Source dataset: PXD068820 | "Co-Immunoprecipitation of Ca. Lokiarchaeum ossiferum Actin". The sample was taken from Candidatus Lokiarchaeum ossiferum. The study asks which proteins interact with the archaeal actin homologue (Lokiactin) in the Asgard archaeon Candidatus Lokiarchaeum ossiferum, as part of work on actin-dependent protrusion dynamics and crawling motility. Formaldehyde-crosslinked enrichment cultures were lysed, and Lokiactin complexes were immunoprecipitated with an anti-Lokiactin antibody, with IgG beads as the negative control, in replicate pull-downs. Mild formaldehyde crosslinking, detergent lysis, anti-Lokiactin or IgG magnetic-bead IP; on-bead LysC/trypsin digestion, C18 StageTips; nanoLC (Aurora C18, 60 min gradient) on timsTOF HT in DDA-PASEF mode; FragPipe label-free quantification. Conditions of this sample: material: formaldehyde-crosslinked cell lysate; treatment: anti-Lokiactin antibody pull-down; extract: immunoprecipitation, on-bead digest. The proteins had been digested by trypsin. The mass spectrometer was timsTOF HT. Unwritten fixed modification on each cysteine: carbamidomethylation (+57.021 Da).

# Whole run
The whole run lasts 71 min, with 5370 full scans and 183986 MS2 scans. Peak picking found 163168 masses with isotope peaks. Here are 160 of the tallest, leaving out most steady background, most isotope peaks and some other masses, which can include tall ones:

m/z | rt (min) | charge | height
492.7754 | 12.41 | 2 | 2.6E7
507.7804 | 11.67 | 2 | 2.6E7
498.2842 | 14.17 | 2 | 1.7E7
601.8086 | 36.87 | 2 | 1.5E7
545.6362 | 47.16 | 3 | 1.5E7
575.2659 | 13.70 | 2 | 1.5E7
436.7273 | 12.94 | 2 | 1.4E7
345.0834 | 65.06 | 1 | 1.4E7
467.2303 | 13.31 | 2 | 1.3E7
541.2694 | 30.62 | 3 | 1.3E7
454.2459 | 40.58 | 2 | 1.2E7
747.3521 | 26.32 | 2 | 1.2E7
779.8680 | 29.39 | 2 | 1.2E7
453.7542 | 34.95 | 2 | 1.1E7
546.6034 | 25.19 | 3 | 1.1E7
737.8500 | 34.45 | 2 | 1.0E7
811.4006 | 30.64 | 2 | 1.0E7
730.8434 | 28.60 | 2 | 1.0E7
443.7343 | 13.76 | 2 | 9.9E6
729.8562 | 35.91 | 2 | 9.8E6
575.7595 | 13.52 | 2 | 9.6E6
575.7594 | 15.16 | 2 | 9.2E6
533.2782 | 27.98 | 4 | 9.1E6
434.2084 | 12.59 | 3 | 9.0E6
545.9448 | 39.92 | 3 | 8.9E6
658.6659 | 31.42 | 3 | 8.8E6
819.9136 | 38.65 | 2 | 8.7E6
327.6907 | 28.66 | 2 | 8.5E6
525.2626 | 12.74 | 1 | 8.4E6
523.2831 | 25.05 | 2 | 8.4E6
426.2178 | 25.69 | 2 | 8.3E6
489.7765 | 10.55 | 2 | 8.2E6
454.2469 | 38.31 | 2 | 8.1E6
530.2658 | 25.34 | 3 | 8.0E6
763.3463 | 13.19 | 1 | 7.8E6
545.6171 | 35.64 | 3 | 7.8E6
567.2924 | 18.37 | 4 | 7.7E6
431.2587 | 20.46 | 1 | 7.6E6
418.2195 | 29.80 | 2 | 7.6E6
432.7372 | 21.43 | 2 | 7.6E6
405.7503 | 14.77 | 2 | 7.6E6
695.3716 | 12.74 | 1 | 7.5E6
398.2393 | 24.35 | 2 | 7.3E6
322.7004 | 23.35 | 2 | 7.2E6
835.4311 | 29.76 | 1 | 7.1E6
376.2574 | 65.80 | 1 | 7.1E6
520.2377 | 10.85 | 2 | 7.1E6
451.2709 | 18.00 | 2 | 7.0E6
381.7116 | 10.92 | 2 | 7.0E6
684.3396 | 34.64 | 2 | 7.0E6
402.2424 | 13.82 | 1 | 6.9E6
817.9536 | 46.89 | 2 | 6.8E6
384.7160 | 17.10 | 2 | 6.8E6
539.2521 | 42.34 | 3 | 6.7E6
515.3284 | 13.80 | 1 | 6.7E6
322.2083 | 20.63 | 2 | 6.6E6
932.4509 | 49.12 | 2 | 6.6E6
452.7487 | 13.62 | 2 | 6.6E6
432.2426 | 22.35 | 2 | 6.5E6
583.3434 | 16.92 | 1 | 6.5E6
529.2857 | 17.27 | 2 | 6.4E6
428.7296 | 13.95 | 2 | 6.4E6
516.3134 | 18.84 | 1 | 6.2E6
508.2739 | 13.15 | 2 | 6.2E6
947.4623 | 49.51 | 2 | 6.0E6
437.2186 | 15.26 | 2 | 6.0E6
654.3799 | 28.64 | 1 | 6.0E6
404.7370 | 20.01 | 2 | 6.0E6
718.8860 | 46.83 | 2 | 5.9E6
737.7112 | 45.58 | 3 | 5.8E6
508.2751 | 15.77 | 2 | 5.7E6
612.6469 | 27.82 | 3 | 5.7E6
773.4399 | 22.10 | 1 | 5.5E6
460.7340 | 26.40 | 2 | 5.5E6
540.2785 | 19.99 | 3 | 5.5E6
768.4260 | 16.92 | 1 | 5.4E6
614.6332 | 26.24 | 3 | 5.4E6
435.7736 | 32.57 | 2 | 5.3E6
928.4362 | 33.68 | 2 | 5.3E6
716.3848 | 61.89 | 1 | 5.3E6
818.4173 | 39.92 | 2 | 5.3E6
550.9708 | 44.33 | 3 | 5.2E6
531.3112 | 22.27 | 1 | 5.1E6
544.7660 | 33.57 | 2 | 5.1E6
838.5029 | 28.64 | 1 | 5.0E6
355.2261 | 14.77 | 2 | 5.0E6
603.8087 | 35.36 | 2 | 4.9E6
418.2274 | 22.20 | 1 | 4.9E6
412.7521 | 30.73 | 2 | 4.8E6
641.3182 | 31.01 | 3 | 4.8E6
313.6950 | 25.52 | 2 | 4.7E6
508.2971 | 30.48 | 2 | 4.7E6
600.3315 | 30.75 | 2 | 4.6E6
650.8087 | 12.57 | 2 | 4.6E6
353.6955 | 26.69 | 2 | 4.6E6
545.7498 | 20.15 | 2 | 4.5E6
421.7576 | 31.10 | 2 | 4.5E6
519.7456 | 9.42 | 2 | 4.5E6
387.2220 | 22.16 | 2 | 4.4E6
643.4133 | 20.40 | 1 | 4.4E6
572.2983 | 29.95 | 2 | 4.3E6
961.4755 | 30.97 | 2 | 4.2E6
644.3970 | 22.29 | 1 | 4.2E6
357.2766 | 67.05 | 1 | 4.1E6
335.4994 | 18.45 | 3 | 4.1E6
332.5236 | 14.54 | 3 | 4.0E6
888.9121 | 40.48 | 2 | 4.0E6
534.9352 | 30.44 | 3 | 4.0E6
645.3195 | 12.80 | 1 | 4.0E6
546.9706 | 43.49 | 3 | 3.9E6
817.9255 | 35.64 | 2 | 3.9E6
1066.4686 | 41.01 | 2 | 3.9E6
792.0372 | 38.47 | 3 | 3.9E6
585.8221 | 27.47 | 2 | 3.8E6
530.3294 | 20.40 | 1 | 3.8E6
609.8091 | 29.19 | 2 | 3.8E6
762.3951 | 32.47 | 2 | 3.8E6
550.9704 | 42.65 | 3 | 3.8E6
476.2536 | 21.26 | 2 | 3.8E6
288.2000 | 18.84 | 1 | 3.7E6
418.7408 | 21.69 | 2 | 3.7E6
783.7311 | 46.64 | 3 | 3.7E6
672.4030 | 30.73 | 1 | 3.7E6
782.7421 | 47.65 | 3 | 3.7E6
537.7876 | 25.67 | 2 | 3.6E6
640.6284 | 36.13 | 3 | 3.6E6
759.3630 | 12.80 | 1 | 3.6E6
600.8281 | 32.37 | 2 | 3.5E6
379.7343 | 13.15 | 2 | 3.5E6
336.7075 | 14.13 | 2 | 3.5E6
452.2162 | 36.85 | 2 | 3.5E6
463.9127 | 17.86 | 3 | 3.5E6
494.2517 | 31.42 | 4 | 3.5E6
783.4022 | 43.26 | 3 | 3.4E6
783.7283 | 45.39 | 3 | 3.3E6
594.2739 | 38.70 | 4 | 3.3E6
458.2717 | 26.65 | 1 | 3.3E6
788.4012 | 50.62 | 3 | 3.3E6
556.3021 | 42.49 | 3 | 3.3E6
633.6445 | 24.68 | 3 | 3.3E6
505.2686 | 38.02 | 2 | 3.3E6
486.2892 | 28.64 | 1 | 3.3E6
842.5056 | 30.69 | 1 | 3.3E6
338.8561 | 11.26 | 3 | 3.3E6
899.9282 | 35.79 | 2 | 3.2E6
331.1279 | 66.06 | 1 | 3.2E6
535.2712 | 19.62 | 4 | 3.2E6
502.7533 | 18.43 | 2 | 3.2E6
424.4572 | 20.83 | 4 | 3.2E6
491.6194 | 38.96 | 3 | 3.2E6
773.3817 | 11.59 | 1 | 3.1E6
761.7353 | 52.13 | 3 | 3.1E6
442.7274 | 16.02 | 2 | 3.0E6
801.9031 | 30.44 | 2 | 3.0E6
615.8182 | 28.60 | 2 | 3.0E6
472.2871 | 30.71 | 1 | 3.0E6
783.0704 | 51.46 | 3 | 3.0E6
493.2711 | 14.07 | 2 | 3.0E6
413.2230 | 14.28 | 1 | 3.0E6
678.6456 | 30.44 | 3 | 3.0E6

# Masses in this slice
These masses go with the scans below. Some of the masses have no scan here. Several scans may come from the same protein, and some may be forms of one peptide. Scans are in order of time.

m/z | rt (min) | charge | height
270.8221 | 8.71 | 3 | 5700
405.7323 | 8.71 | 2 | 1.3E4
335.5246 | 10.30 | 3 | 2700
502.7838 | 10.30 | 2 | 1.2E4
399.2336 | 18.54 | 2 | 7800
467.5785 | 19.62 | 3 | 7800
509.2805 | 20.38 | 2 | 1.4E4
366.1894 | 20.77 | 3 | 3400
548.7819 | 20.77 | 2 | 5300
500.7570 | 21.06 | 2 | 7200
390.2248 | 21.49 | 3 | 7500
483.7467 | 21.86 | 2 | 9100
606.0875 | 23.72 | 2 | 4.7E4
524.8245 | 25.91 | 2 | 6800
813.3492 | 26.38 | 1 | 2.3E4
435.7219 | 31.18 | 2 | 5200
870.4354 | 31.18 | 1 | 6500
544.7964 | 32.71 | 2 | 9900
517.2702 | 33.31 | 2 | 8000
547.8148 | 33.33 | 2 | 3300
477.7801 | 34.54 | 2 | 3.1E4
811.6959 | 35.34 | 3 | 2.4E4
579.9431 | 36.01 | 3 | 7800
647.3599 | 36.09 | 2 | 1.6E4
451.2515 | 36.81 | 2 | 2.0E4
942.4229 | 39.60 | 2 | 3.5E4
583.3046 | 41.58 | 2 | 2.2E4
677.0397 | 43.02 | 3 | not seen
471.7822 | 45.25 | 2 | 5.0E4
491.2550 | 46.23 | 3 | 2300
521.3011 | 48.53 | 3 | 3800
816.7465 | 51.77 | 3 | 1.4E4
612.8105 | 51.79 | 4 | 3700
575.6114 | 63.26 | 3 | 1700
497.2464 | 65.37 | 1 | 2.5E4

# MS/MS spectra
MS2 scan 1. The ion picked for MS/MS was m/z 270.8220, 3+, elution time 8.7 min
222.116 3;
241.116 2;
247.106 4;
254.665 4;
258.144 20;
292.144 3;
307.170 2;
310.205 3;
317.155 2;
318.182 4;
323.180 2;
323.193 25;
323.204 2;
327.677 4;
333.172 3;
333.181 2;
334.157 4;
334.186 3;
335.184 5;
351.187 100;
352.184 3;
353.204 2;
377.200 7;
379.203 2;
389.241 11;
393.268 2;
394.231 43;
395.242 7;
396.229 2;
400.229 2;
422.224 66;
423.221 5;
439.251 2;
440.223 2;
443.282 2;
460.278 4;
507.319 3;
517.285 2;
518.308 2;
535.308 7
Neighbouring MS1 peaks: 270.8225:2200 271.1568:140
Fragment ions:
389.241,y3 +IEK
460.278,y4 +A
327.677,y6++ +GH
351.187,b3 +RGH
422.224,b4 +A
535.308,b5 +I
258.144,y2-H2O
333.181,b3-H2O
334.157,b3-NH3
323.193,a3
394.231,a4
Peptide: RGHAIEK, 0.85
Protein: Large ribosomal subunit protein uL4 (rpl4, A0ABY6HSE1)

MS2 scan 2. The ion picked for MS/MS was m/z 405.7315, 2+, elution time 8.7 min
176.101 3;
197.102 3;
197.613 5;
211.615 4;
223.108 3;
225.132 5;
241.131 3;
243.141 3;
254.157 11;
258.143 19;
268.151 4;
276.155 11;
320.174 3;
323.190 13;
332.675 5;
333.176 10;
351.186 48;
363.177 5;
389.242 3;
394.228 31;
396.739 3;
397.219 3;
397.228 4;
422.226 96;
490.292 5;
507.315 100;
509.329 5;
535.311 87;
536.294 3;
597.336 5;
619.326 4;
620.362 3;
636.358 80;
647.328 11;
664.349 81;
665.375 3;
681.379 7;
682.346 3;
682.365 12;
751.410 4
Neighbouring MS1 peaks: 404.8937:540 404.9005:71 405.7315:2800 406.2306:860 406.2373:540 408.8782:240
Same neutral mass as scan 1, in a different charge state and at about the same time. Shared peaks include scan 1's b3, b4, b5 and y3.
Fragment ions:
276.155,y2 +EK
389.242,y3 +I
597.336,y5 +HA
351.186,b3 +RGH
422.226,b4 +A
211.615,b4++
535.311,b5 +I
664.349,b6 +E
332.675,b6++
258.143,y2-H2O
636.358,y6-H2O
197.102,b2-NH3
333.176,b3-H2O
647.328,b6-NH3
323.190,a3
394.228,a4
507.315,a5
397.219,precursor-NH3++
Peptide: RGHAIEK, 0.98
Protein: Large ribosomal subunit protein uL4 (rpl4, A0ABY6HSE1)

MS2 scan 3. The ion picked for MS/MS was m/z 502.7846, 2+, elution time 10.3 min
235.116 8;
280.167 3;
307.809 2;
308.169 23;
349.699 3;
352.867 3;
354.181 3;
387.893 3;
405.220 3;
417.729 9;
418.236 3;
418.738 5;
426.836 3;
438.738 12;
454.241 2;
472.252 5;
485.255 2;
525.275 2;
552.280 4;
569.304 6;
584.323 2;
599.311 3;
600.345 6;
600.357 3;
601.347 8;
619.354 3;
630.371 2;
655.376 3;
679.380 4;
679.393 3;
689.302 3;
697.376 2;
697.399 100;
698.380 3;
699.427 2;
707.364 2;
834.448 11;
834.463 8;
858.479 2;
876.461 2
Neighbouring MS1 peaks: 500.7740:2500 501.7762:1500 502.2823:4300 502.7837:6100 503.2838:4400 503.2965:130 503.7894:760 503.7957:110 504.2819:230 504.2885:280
Fragment ions:
600.345,y5
697.399,y6 +P
834.463,y7 +H
417.729,y7++
308.169,b3 +VAH
405.220,b4 +P
679.393,y6-H2O
235.116,internal HP
454.241,internal PRAE
Peptide: VAHPPRAEK, 0.90
Protein: Large ribosomal subunit protein uL4 (rpl4, A0ABY6HSE1)

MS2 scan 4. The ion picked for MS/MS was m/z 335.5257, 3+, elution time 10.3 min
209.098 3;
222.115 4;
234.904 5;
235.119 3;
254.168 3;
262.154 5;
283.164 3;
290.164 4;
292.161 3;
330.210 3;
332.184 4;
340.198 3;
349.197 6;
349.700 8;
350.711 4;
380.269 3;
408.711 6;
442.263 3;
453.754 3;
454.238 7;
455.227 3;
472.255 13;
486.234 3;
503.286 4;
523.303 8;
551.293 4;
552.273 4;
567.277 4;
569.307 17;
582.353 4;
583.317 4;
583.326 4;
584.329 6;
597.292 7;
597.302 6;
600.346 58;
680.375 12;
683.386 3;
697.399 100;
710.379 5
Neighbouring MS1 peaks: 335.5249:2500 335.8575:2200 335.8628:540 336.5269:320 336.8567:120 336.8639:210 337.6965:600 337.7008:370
Fragment ions:
503.286,y4
600.346,y5 +P
697.399,y6 +P
349.197,y6++
583.317,y5-NH3
292.161,y5-NH3++
680.375,y6-NH3
340.198,y6-H2O++
290.164,b3-H2O
235.119,internal HP
454.238,internal PRAE
551.293,internal PPRAE
Peptide: VAHPPRAEK, 0.85
Protein: Large ribosomal subunit protein uL4 (rpl4, A0ABY6HSE1)

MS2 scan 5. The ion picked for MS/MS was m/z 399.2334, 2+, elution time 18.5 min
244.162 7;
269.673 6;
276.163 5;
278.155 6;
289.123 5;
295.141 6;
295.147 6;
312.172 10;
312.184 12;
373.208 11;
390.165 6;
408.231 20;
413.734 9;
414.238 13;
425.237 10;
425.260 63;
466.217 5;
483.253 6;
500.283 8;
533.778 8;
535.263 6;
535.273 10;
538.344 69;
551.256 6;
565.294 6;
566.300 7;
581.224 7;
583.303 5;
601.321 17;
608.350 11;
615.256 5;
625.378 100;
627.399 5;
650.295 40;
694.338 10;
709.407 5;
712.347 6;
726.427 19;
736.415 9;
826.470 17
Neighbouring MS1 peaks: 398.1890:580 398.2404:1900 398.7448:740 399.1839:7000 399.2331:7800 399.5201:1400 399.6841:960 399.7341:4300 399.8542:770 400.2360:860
Fragment ions:
312.184,y2 +HR
425.260,y3 +L
538.344,y4 +I
269.673,y4++
625.378,y5 +S
726.427,y6 +T
373.208,b4
295.147,y2-NH3
408.231,y3-NH3
608.350,y5-NH3
709.407,y6-NH3
Peptide: ATSILHR, 0.99
Protein: DNA-directed RNA polymerase subunit Rpo1N (rpo1N, A0ABY6HPN1)

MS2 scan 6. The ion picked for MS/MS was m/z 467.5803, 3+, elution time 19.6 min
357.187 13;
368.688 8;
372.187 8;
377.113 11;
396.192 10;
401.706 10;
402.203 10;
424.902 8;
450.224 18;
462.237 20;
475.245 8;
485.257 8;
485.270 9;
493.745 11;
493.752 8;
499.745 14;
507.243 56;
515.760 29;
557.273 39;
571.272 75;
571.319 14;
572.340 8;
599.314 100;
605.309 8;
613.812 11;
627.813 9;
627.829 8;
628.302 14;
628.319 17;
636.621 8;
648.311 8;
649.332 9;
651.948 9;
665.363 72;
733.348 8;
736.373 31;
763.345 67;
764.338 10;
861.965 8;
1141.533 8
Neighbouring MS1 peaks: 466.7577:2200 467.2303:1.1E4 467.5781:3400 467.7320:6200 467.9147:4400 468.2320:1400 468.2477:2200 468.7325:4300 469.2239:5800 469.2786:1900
Fragment ions:
665.363,y5
401.706,y6++ +H
357.187,b3 +ERA
599.314,b5 +IE
736.373,b6 +H
368.688,b6++
450.224,b7++ +Y
507.243,b8++ +N
1141.533,b9 +Q
571.272,b9++
627.813,b10++ +I
485.270,y4-NH3
627.829,y10-NH3++
571.319,a5
Peptide: ERAIEHYNQIK, 0.98
Protein: protein-synthesizing GTPase (NEF87_003956, A0ABY6HYL8)

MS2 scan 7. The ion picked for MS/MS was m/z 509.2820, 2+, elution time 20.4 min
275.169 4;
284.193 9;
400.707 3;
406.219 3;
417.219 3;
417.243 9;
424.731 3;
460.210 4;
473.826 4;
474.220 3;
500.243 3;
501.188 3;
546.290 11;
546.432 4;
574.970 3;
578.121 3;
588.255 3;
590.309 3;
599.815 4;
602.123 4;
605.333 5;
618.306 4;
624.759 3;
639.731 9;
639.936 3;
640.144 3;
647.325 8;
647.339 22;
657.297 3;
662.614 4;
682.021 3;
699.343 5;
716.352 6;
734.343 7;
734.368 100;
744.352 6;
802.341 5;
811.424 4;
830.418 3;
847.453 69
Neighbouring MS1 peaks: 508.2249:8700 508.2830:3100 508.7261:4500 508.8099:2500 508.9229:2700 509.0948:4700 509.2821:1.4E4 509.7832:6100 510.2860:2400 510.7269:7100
Fragment ions:
275.169,y2 +QK
417.243,y4 +AA
546.290,y5 +E
647.339,y6 +T
734.368,y7 +S
847.453,y8 +I
284.193,b3 +AVI
716.352,y7-H2O
830.418,y8-NH3
Peptide: AVISTEAAQK, 0.99
Protein: Large ribosomal subunit protein uL4 (rpl4, A0ABY6HSE1)

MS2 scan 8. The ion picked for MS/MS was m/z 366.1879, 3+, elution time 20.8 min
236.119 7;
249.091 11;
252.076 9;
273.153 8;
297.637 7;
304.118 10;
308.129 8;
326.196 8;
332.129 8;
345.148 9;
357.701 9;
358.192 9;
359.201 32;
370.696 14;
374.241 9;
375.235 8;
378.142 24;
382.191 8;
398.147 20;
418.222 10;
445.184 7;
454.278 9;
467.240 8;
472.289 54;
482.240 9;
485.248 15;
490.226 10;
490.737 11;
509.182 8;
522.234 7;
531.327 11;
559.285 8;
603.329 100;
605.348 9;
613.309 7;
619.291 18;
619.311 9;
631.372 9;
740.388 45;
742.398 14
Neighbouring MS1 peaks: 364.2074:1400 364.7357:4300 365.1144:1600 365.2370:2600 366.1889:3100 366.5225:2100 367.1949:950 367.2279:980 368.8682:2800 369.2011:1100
Fragment ions:
359.201,y3 +SPR
472.289,y4 +I
603.329,y5 +M
740.388,y6 +H
370.696,y6++
454.278,y4-H2O
490.737,y8-NH3++
382.191,internal HMI
398.147,internal EHM
Peptide: VQEHMISPR, 0.98
Protein: DNA-directed RNA polymerase subunit Rpo1N (rpo1N, A0ABY6HPN1)

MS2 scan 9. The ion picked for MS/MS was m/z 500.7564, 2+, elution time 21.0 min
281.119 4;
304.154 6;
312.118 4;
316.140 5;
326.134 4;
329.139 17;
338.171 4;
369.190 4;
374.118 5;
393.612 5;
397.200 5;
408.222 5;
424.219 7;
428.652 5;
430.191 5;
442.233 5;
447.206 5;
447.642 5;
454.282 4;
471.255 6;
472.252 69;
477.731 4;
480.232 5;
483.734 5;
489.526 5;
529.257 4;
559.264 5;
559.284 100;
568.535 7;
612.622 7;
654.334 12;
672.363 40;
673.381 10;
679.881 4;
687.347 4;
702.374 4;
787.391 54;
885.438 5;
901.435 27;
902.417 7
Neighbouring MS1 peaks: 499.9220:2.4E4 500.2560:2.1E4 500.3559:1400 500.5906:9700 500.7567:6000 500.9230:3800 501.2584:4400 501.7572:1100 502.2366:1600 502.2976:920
Fragment ions:
472.252,y4
559.284,y5 +S
672.363,y6 +L
787.391,y7 +D
901.435,y8 +N
329.139,b3 +VND
442.233,b4 +L
529.257,b5 +S
312.118,b3-NH3
424.219,b4-H2O
430.191,internal NDLS
Peptide: VNDLSPEAR, 0.99
Protein: DNA-directed RNA polymerase subunit Rpo1N (rpo1N, A0ABY6HPN1)

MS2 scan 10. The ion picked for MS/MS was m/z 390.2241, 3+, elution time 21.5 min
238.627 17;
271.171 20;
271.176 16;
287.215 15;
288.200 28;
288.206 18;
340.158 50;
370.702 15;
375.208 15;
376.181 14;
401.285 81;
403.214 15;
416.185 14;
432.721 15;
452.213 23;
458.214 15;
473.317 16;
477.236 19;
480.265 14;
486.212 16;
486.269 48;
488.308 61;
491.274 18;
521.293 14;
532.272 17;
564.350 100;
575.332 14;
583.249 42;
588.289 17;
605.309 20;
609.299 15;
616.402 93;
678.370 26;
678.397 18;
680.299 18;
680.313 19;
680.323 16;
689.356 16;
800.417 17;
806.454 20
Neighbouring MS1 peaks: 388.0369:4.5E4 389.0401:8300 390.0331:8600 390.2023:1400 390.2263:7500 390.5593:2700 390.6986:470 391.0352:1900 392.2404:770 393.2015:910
Fragment ions:
288.200,y2 +IR
401.285,y3 +I
564.350,y4 +Y
678.397,y5 +N
806.454,y7 +GA
491.274,b5
605.309,b6 +N
271.176,y2-NH3
403.214,b4-NH3
588.289,b6-NH3
376.181,b7-NH3++
432.721,b8-NH3++
Peptide: KHPGANYIIR, 0.99
Protein: DNA-directed RNA polymerase subunit Rpo1N (rpo1N, A0ABY6HPN1)

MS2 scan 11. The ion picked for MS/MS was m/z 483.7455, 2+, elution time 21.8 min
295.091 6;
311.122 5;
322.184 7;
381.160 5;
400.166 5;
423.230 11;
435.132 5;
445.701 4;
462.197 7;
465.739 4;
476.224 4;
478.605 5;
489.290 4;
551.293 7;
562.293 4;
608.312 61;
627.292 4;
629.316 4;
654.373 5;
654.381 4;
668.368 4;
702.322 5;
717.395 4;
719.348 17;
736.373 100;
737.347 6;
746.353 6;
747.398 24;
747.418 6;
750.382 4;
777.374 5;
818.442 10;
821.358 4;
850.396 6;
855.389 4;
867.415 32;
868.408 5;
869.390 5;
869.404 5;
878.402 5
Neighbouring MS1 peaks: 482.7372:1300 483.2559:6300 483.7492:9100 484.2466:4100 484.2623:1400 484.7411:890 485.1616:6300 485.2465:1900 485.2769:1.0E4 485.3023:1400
Fragment ions:
322.184,y2 +FR
423.230,y3 +T
551.293,y4 +Q
608.312,y5 +G
736.373,y6 +Q
867.415,y7 +M
719.348,y6-NH3
850.396,y7-NH3
627.292,b6-H2O
Peptide: VMQGQTFR, 0.99
Protein: DNA-directed RNA polymerase subunit Rpo1N (rpo1N, A0ABY6HPN1)

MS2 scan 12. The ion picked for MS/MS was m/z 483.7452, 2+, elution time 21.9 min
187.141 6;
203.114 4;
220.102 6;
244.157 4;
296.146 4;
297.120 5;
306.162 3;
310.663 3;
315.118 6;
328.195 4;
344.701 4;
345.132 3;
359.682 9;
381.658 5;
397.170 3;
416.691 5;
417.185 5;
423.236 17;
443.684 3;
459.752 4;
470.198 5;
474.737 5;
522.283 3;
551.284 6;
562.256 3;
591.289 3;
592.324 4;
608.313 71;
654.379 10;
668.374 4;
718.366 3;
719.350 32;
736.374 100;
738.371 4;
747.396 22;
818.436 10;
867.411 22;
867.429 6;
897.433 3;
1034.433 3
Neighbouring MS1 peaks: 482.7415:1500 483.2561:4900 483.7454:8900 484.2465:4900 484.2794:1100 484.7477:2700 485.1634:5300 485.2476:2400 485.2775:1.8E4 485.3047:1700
Same precursor as scan 11 and at about the same time. The peaks in common include scan 11's y3, y4, y5, y6 and y7.
Fragment ions:
423.236,y3 +TFR
551.284,y4 +Q
608.313,y5 +G
736.374,y6 +Q
867.411,y7 +M
591.289,y5-NH3
296.146,y5-NH3++
718.366,y6-H2O
719.350,y6-NH3
359.682,y6-H2O++
474.737,precursor-H2O++
Peptide: VMQGQTFR, 0.99
Protein: DNA-directed RNA polymerase subunit Rpo1N (rpo1N, A0ABY6HPN1)

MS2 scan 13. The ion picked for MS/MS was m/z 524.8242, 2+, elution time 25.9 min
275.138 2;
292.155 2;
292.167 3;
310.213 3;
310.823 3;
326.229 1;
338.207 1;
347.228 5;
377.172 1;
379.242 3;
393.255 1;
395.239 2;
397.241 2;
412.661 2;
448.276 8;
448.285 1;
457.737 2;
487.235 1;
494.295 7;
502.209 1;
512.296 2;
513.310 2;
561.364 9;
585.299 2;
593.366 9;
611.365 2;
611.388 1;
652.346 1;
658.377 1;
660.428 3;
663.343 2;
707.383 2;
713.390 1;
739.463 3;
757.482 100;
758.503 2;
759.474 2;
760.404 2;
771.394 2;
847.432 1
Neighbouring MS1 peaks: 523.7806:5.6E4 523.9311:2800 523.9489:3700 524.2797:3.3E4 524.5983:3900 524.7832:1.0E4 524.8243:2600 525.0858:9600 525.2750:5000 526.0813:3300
Fragment ions:
347.228,y3 +TVK
448.276,y4 +T
561.364,y5 +I
660.428,y6 +V
757.482,y7 +P
379.242,y7++
292.167,b2 +YK
739.463,y7-H2O
275.138,b2-NH3
310.213,internal PVI
Peptide: YKPVITTVK, 0.99
Protein: protein-synthesizing GTPase (NEF87_003956, A0ABY6HYL8)

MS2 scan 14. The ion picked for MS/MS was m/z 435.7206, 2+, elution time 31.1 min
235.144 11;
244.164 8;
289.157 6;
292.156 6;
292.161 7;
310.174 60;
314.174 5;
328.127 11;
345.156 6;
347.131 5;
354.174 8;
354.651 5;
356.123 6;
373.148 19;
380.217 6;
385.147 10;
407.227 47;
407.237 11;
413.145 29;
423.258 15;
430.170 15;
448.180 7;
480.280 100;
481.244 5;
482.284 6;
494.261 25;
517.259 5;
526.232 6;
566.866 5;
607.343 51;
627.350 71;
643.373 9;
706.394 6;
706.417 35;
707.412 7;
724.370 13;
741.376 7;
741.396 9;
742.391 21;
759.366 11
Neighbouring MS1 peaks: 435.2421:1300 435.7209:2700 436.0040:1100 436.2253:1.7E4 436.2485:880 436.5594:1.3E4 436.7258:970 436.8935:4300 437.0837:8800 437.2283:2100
Fragment ions:
310.174,y2 +YK
423.258,y3 +I
480.280,y4 +G
627.350,y5 +F
314.174,y5++
741.396,y6 +N
448.180,b4
724.370,y6-NH3
373.148,b3-H2O
430.170,b4-H2O
481.244,internal FGIY
Peptide: ENFGIYK, 0.99
Protein: Large ribosomal subunit protein uL4 (rpl4, A0ABY6HSE1)

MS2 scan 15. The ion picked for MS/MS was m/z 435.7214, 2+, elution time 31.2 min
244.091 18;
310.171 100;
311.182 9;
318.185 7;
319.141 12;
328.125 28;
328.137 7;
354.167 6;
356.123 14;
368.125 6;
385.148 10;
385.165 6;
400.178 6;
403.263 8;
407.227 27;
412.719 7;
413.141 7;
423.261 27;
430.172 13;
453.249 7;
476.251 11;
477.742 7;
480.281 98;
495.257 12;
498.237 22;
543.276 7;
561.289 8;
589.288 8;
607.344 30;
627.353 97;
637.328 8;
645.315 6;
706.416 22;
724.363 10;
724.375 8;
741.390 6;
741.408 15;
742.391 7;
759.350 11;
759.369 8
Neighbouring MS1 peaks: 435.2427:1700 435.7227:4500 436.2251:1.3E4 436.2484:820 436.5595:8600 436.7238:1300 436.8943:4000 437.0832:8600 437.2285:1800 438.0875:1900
The same precursor as scan 14 and at about the same time. Recurring here: that scan's y2, y3, y4, y5 and y6.
Fragment ions:
310.171,y2 +YK
423.261,y3 +I
480.281,y4 +G
627.353,y5 +F
741.390,y6 +N
244.091,b2 +EN
724.363,y6-NH3
430.172,b4-H2O
319.141,internal NFG
Peptide: ENFGIYK, 0.95
Protein: Large ribosomal subunit protein uL4 (rpl4, A0ABY6HSE1)

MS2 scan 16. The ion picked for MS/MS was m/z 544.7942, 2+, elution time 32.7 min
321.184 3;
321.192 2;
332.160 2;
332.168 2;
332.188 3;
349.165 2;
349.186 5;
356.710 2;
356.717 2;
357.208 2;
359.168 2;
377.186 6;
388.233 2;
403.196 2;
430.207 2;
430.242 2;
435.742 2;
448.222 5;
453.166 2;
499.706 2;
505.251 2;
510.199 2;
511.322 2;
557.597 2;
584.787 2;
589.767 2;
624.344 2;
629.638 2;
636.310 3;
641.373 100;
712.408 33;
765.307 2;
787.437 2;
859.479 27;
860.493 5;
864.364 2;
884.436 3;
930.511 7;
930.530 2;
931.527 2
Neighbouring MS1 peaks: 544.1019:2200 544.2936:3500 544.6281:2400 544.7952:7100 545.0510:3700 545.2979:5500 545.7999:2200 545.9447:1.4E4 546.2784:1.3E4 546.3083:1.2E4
Fragment ions:
388.233,y4
641.373,y7 +PGV
321.192,y7++
712.408,y8 +A
356.710,y8++
859.479,y9 +F
430.242,y9++
930.511,y10 +A
377.186,b4
448.222,b5 +A
624.344,y7-NH3
359.168,b4-H2O
430.207,b5-H2O
349.186,a4
Peptide: SAAFAPGVVGGR, 0.90
Protein: Large ribosomal subunit protein uL4 (rpl4, A0ABY6HSE1)

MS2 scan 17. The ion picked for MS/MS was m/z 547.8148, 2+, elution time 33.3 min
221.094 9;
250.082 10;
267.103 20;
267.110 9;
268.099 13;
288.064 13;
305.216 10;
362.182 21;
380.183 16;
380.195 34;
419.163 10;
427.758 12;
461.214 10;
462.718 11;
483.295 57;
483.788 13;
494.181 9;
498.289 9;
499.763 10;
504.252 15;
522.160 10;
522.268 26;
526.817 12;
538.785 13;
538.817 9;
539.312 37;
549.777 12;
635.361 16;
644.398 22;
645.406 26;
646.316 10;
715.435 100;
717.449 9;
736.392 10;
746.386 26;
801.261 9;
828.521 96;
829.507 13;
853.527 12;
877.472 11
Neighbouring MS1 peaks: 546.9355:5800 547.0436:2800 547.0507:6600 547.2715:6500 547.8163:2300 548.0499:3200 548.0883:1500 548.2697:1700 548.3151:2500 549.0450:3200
Fragment ions:
644.398,y6
715.435,y7 +A
828.521,y8 +L
483.295,y9++ +H
267.110,b2 +EH
380.195,b3 +L
522.268,b5 +AA
635.361,b6 +L
877.472,b8 +EI
362.182,b3-H2O
504.252,b5-H2O
746.386,b7-H2O
538.817,precursor-H2O++
Peptide: EHLAALEIAK, 0.99
Protein: protein-synthesizing GTPase (NEF87_003956, A0ABY6HYL8)

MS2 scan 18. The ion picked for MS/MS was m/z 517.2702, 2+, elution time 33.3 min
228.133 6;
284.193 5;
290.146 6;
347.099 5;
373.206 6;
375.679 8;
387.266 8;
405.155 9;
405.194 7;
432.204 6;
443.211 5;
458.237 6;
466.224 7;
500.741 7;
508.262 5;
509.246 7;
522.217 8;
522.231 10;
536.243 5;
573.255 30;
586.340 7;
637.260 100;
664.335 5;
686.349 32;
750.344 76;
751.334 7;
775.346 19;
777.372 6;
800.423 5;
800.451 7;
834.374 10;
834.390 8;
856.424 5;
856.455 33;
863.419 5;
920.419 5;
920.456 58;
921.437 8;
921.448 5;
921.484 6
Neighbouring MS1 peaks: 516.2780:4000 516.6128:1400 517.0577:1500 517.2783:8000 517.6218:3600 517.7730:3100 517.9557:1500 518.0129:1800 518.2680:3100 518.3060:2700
Fragment ions:
522.231,y4
637.260,y5 +D
750.344,y6 +I
375.679,y6++
863.419,y7 +L
920.456,y8 +G
284.193,b3 +IGL
458.237,y4-CH4SO
686.349,y6-CH4SO
856.455,y8-CH4SO
508.262,precursor-H2O++
Peptide: IGLIDEM(+15.99)AR, 0.99
Protein: Large ribosomal subunit protein uL4 (rpl4, A0ABY6HSE1)

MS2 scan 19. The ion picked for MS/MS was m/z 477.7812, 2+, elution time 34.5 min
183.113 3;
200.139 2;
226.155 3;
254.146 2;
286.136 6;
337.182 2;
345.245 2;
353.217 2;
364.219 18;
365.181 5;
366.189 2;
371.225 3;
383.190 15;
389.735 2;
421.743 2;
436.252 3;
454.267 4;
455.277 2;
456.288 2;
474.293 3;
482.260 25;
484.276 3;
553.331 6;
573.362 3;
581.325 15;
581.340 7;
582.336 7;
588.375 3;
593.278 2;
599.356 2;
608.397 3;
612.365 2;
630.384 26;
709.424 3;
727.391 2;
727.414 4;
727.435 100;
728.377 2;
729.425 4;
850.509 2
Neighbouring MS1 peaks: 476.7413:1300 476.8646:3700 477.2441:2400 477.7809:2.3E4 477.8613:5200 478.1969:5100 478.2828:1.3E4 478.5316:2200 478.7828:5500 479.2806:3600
Fragment ions:
474.293,y4
573.362,y5 +V
630.384,y6 +G
727.435,y7 +P
364.219,y7++
456.288,y4-H2O
612.365,y6-H2O
709.424,y7-H2O
365.181,b4-NH3
200.139,a2
383.190,internal PGVE
482.260,internal PGVEV
Peptide: NIPGVEVVK, 0.99
Protein: Large ribosomal subunit protein uL4 (rpl4, A0ABY6HSE1)

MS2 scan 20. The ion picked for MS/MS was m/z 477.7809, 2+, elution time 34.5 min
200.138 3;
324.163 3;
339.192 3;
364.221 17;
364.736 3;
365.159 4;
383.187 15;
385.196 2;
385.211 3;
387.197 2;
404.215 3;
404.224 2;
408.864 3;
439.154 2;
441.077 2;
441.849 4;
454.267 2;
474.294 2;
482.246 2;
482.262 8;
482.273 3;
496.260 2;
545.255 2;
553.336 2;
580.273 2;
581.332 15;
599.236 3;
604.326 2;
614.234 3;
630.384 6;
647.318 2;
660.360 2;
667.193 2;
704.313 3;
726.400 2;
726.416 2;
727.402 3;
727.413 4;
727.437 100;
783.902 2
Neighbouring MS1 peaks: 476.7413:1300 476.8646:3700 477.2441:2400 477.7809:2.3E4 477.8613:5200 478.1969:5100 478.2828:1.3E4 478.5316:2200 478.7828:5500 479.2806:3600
Same precursor as scan 19 and at about the same time. Recurring here: that scan's y4, y6, y7 and y7++.
Fragment ions:
474.294,y4
630.384,y6 +GV
727.437,y7 +P
364.221,y7++
200.138,a2
385.211,internal GVEV
482.262,internal PGVEV
581.332,internal PGVEVV
Peptide: NIPGVEVVK, 0.80
Protein: Large ribosomal subunit protein uL4 (rpl4, A0ABY6HSE1), if the peptide is right

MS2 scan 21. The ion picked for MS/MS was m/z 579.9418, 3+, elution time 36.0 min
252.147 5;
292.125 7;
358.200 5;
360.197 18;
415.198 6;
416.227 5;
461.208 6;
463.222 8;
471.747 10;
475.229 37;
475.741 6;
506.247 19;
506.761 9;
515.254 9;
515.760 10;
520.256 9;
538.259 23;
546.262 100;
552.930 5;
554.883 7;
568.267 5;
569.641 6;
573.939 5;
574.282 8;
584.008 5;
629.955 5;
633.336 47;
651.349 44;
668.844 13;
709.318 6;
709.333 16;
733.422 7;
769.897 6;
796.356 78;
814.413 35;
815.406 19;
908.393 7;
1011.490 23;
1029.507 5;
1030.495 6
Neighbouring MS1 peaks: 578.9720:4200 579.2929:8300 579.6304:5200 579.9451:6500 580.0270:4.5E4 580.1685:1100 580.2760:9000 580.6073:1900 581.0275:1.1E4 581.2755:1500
Fragment ions:
360.197,y3 +ANR
475.229,y4 +D
546.262,y5 +A
709.333,y6 +Y
796.356,y7 +S
538.259,b5
651.349,b6 +I
814.413,b7 +Y
471.747,b8++ +Q
1029.507,b9 +S
515.254,b9++
520.256,b5-H2O
633.336,b6-H2O
463.222,b8-NH3++
1011.490,b9-H2O
506.247,b9-H2O++
573.939,precursor-H2O+++
515.760,b9++ 13C
Peptide: DIHATIYQSYADANR, 0.99
Protein: DNA-directed RNA polymerase subunit Rpo1N (rpo1N, A0ABY6HPN1)

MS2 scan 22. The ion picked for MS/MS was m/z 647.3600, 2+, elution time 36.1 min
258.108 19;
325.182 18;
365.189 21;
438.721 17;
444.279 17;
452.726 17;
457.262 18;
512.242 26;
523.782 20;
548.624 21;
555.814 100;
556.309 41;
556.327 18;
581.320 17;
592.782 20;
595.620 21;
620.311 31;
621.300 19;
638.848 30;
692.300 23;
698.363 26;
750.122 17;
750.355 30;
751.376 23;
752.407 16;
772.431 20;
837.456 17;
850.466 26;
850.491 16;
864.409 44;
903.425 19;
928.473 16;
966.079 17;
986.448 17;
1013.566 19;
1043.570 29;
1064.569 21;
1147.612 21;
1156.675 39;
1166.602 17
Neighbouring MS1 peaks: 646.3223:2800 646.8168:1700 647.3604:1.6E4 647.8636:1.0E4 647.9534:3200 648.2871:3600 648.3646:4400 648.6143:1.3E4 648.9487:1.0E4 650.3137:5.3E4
Fragment ions:
1064.569,y9
772.431,b7
1147.612,b10 +VFE
523.782,y9-H2O++
638.848,precursor-NH3++
Peptide: KTSQVIDVFEK, 0.70
Protein: Large ribosomal subunit protein uL4 (rpl4, A0ABY6HSE1), if the peptide is right

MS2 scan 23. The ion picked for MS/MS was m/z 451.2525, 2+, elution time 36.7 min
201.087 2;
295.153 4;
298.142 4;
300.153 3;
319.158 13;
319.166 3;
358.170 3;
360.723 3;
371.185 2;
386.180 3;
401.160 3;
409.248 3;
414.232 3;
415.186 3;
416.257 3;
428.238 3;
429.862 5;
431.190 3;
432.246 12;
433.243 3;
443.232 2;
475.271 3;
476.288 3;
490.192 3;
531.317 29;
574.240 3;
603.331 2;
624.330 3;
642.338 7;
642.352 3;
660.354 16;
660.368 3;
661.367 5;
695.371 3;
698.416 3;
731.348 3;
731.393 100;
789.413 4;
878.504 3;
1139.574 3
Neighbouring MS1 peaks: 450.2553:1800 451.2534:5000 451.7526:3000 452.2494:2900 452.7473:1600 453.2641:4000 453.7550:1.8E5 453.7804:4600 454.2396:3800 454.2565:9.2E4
Fragment ions:
319.158,y3 +DGK
432.246,y4 +L
531.317,y5 +V
660.354,y6 +E
731.393,y7 +A
371.185,b4
414.232,y4-H2O
642.352,y6-H2O
201.087,internal AE
300.153,internal AEV
Peptide: GIAEVLDGK, 0.99
Protein: DNA-directed RNA polymerase subunit Rpo1N (rpo1N, A0ABY6HPN1)

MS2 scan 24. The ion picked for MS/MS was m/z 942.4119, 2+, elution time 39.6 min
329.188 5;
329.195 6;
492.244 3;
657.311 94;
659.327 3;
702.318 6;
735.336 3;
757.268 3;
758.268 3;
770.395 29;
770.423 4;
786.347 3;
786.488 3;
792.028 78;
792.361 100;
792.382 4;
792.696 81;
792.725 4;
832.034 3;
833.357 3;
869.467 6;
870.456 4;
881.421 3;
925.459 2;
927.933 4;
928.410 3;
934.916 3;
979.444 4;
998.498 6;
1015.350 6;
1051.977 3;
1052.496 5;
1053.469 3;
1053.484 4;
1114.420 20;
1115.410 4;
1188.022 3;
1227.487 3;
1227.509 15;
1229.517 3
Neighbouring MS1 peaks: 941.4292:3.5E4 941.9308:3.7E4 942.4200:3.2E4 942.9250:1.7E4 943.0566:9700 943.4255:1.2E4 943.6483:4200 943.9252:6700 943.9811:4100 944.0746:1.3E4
Fragment ions:
329.195,y3 +PGR
657.311,y6 +PCA
770.395,y7 +L
869.467,y8 +V
998.498,y9 +E
757.268,b6
1015.350,b8 +EE
1114.420,b9 +V
1227.509,b10 +L
Peptide: AYYDEDEEVLPCAPGR, 0.90
Protein: DNA-directed RNA polymerase subunit Rpo1N (rpo1N, A0ABY6HPN1)

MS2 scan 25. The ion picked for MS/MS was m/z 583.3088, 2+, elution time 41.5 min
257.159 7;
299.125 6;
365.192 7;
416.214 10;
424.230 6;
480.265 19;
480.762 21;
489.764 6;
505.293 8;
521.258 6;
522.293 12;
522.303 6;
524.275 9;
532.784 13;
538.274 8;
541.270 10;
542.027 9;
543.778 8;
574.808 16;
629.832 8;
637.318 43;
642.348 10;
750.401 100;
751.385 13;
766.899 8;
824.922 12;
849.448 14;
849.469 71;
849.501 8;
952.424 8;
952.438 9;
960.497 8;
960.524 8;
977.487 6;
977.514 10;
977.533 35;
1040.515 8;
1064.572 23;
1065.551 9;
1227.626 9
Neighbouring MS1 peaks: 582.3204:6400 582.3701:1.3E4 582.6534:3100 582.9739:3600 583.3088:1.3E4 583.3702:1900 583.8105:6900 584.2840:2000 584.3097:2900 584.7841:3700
Fragment ions:
522.293,y4
637.318,y5 +D
750.401,y6 +I
849.469,y7 +V
977.533,y8 +Q
1064.572,y9 +S
532.784,y9++
416.214,b4
960.497,y8-NH3
480.265,y8-H2O++
524.275,y9-NH3++
480.762,y8-H2O++ 13C
Peptide: TSQVIDVFEK, 0.99
Protein: Large ribosomal subunit protein uL4 (rpl4, A0ABY6HSE1)

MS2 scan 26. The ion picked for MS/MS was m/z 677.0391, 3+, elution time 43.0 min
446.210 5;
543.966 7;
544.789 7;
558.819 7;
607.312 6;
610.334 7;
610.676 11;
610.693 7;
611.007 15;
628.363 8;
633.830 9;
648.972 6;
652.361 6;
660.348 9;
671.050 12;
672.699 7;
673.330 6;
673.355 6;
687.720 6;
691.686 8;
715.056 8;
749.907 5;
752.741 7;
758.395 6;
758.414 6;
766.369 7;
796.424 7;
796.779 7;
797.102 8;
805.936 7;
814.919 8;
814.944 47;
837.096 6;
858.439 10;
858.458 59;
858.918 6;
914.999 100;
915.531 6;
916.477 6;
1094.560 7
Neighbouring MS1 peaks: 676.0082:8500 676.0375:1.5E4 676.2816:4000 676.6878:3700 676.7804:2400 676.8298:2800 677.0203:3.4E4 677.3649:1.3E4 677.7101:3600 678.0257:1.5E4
Fragment ions:
628.363,y6
814.944,y15++
858.458,y16++ +S
914.999,y17++ +I
610.334,y17+++
652.361,y12-NH3++
805.936,y15-H2O++
671.050,precursor-H2O+++
Peptide: TVISPNPHISLNQVGVPEK, 0.60
Protein: DNA-directed RNA polymerase subunit Rpo1N (rpo1N, A0ABY6HPN1), if the peptide is right

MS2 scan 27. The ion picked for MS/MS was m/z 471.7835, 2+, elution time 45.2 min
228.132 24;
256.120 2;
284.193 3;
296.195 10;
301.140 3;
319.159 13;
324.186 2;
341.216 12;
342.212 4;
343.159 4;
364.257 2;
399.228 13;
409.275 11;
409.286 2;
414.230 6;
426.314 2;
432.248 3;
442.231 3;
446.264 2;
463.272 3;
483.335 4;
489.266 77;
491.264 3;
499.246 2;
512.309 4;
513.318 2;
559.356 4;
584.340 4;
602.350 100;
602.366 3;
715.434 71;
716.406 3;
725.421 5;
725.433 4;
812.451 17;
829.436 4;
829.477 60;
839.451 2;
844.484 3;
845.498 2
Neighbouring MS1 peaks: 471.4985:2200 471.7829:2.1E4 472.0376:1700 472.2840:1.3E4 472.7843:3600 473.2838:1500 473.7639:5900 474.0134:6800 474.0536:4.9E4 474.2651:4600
Fragment ions:
319.159,y3 +DGK
432.248,y4 +L
489.266,y5 +G
602.350,y6 +L
715.434,y7 +I
829.477,y8 +N
228.132,b2 +IN
341.216,b3 +I
414.230,y4-H2O
584.340,y6-H2O
812.451,y8-NH3
324.186,b3-NH3
463.272,precursor-NH3++
343.159,internal GLDG
Peptide: INILGLDGK, 0.99
Protein: Large ribosomal subunit protein uL4 (rpl4, A0ABY6HSE1)

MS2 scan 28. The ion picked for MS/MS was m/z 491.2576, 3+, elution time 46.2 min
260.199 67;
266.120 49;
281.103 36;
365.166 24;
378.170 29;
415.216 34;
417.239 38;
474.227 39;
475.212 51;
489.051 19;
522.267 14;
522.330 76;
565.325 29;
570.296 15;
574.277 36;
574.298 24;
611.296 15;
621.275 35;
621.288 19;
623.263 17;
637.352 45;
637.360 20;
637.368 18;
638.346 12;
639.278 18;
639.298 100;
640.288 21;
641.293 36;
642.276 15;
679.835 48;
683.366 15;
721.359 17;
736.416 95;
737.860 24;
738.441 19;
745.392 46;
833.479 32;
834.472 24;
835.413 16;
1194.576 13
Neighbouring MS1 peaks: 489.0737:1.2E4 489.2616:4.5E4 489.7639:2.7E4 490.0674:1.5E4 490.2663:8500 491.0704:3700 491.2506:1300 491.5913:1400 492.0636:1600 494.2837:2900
Fragment ions:
260.199,y2 +LK
522.330,y4 +YV
637.352,y5 +D
736.416,y6 +V
833.479,y7 +P
417.239,y7++
266.120,b2 +QH
639.298,b5 +PEF
835.413,b7 +PV
621.275,b5-H2O
1194.576,b10-H2O
611.296,a5
378.170,internal VDY
570.296,internal PEFPV
Peptide: QHPEFPVDYVLK, 0.99
Protein: DNA-directed RNA polymerase subunit Rpo1N (rpo1N, A0ABY6HPN1)

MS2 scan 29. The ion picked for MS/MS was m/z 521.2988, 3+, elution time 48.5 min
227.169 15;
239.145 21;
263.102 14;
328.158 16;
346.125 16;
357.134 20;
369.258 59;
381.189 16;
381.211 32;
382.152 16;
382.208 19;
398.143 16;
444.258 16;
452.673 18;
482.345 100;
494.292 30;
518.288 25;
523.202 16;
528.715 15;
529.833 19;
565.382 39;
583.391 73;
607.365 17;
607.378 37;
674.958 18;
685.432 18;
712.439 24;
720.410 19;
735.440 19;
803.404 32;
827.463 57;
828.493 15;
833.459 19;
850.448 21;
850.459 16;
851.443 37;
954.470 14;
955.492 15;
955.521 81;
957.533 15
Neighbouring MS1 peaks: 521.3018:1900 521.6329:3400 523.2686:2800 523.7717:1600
Fragment ions:
381.211,y3 +SFK
494.292,y4 +L
607.378,y5 +I
735.440,y6 +Q
850.459,y7 +D
369.258,b3 +RVL
482.345,b4 +L
583.391,b5 +T
712.439,b6 +E
827.463,b7 +D
955.521,b8 +Q
565.382,b5-H2O
346.125,internal TED
Peptide: RVLLTEDQILSFK, 0.99
Protein: DNA-directed RNA polymerase subunit Rpo1N (rpo1N, A0ABY6HPN1)

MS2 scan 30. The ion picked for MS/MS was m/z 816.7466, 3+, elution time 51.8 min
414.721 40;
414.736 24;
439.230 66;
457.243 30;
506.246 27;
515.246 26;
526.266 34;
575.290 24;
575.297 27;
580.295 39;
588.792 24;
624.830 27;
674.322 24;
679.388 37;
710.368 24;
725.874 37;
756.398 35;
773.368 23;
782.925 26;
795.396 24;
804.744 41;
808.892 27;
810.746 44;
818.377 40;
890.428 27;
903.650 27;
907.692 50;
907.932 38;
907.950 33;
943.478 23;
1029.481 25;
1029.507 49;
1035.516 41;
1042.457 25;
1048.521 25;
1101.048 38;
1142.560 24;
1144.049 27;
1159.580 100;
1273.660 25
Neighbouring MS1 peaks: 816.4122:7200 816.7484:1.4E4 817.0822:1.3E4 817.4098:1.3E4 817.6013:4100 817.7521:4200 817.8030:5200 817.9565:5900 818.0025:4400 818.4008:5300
Fragment ions:
1159.580,y11
580.295,y11++
710.368,y13++ +FL
756.398,b8
1029.507,b11 +ASD
515.246,b11++
588.792,b12++ +F
1035.516,b21++
1101.048,b22++ +M
1142.560,y11-NH3
506.246,b11-H2O++
773.368,b16-NH3++
808.892,b17-NH3++
810.746,precursor-H2O+++
Peptide: VRGDAGSIASDFLGDTAHSVIMTK, 0.90
Protein: DNA-directed RNA polymerase subunit Rpo1N (rpo1N, A0ABY6HPN1)

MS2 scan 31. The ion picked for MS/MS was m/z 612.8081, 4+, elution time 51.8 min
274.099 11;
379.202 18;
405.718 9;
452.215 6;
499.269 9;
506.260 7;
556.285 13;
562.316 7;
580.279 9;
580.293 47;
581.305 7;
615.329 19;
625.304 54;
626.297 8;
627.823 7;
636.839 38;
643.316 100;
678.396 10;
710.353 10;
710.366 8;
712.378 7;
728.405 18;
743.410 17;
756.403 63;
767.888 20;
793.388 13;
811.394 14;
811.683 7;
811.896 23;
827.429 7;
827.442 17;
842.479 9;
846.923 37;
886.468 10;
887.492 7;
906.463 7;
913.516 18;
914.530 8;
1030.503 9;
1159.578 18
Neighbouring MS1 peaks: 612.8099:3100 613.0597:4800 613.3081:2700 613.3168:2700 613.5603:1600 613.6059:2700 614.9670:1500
The same neutral mass as scan 30, in a different charge state and at about the same time. Recurring here: scan 30's b8, y11, y11++ and y13++.
Fragment ions:
379.202,y3 +MTK
678.396,y6 +SVI
886.468,y8 +AH
1159.578,y11 +GDT
580.293,y11++
636.839,y12++ +L
710.366,y13++ +F
767.888,y14++ +D
811.394,y15++ +S
846.923,y16++ +A
499.269,b5
556.285,b6 +G
643.316,b7 +S
756.403,b8 +I
827.442,b9 +A
627.823,y12-H2O++
625.304,b7-H2O
626.297,b7-NH3
580.279,b12-NH3++
728.405,a8
811.896,y15++ 13C
Peptide: VRGDAGSIASDFLGDTAHSVIMTK, 0.99
Protein: DNA-directed RNA polymerase subunit Rpo1N (rpo1N, A0ABY6HPN1)

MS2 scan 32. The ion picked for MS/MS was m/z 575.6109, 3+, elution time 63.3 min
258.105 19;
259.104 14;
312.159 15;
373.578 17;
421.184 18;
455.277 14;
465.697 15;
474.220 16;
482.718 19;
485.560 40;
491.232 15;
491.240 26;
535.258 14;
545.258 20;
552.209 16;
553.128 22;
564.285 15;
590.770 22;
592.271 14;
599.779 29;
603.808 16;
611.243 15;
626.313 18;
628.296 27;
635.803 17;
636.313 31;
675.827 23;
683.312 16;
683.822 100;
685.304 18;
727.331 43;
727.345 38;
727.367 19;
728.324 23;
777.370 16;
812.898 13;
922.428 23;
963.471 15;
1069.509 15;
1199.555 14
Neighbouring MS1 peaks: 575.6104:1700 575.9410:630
Fragment ions:
491.240,y5
628.296,y6 +H
922.428,y8 +FF
1069.509,y9 +F
535.258,y9++
599.779,y10++ +E
683.822,y12++ +PA
727.331,y13++ +S
474.220,y5-NH3
590.770,y10-H2O++
Peptide: TGLSPAEFFFHAMGGR, 0.90
Protein: DNA-directed RNA polymerase subunit Rpo1N (rpo1N, A0ABY6HPN1)

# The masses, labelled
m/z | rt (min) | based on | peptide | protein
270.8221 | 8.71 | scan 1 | RGHAIEK | rpl4
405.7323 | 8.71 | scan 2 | RGHAIEK | rpl4
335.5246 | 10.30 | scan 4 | VAHPPRAEK | rpl4
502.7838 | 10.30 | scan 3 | VAHPPRAEK | rpl4
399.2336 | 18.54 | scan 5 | ATSILHR | rpo1N
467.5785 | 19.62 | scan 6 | ERAIEHYNQIK | protein-synthesizing GTPase (A0ABY6HYL8)
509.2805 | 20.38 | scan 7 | AVISTEAAQK | rpl4
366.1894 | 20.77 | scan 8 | VQEHMISPR | rpo1N
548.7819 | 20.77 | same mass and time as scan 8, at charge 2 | VQEHMISPR | rpo1N
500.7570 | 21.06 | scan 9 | VNDLSPEAR | rpo1N
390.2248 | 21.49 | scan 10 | KHPGANYIIR | rpo1N
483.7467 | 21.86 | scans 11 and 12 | VMQGQTFR | rpo1N
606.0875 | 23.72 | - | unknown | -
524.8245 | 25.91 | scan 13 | YKPVITTVK | protein-synthesizing GTPase (A0ABY6HYL8)
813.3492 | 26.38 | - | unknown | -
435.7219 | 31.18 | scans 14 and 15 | ENFGIYK | rpl4
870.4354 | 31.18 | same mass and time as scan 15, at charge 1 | ENFGIYK | rpl4
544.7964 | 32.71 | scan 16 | SAAFAPGVVGGR | rpl4
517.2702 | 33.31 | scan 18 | IGLIDEM(+15.99)AR | rpl4
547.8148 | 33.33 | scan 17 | EHLAALEIAK | protein-synthesizing GTPase (A0ABY6HYL8)
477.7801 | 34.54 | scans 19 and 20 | NIPGVEVVK | rpl4
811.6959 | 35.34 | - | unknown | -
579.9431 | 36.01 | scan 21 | DIHATIYQSYADANR | rpo1N
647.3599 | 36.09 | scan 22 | KTSQVIDVFEK (uncertain) | rpl4, if the peptide is right
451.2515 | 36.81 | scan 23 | GIAEVLDGK | rpo1N
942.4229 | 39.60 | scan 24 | AYYDEDEEVLPCAPGR | rpo1N
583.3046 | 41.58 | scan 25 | TSQVIDVFEK | rpl4
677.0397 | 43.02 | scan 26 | TVISPNPHISLNQVGVPEK (uncertain) | rpo1N, if the peptide is right
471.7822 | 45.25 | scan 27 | INILGLDGK | rpl4
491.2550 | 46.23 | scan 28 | QHPEFPVDYVLK | rpo1N
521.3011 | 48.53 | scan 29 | RVLLTEDQILSFK | rpo1N
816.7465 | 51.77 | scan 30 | VRGDAGSIASDFLGDTAHSVIMTK | rpo1N
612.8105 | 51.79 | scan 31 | VRGDAGSIASDFLGDTAHSVIMTK | rpo1N
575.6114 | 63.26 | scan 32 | TGLSPAEFFFHAMGGR | rpo1N
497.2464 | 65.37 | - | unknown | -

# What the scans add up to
- Scans 1, 2, 3, 4, 7, 14, 15, 16, 18, 19, 25 and 27: 9 peptides of Large ribosomal subunit protein uL4 (rpl4, A0ABY6HSE1). These scans cover residues 8-16, 39-48, 88-108, 139-145, 163-181, 212-218 and 222-230 of its 265 residues. Scans 20 and 22 may belong here too.
- Scans 5, 8, 9, 10, 11, 12, 21, 23, 24, 28, 29, 30, 31 and 32: 12 peptides of DNA-directed RNA polymerase subunit Rpo1N (rpo1N, A0ABY6HPN1). These scans cover residues 82-94, 346-355, 412-419, 457-465, 597-603, 648-662, 666-681, 698-721, 762-770, 779-794 and 878-898 of its 1026 residues. Scan 26 may belong here too.
- Scans 6, 13 and 17: 3 peptides of protein-synthesizing GTPase (NEF87_003956, A0ABY6HYL8). These scans cover residues 192-201, 218-228 and 330-338 of its 476 residues.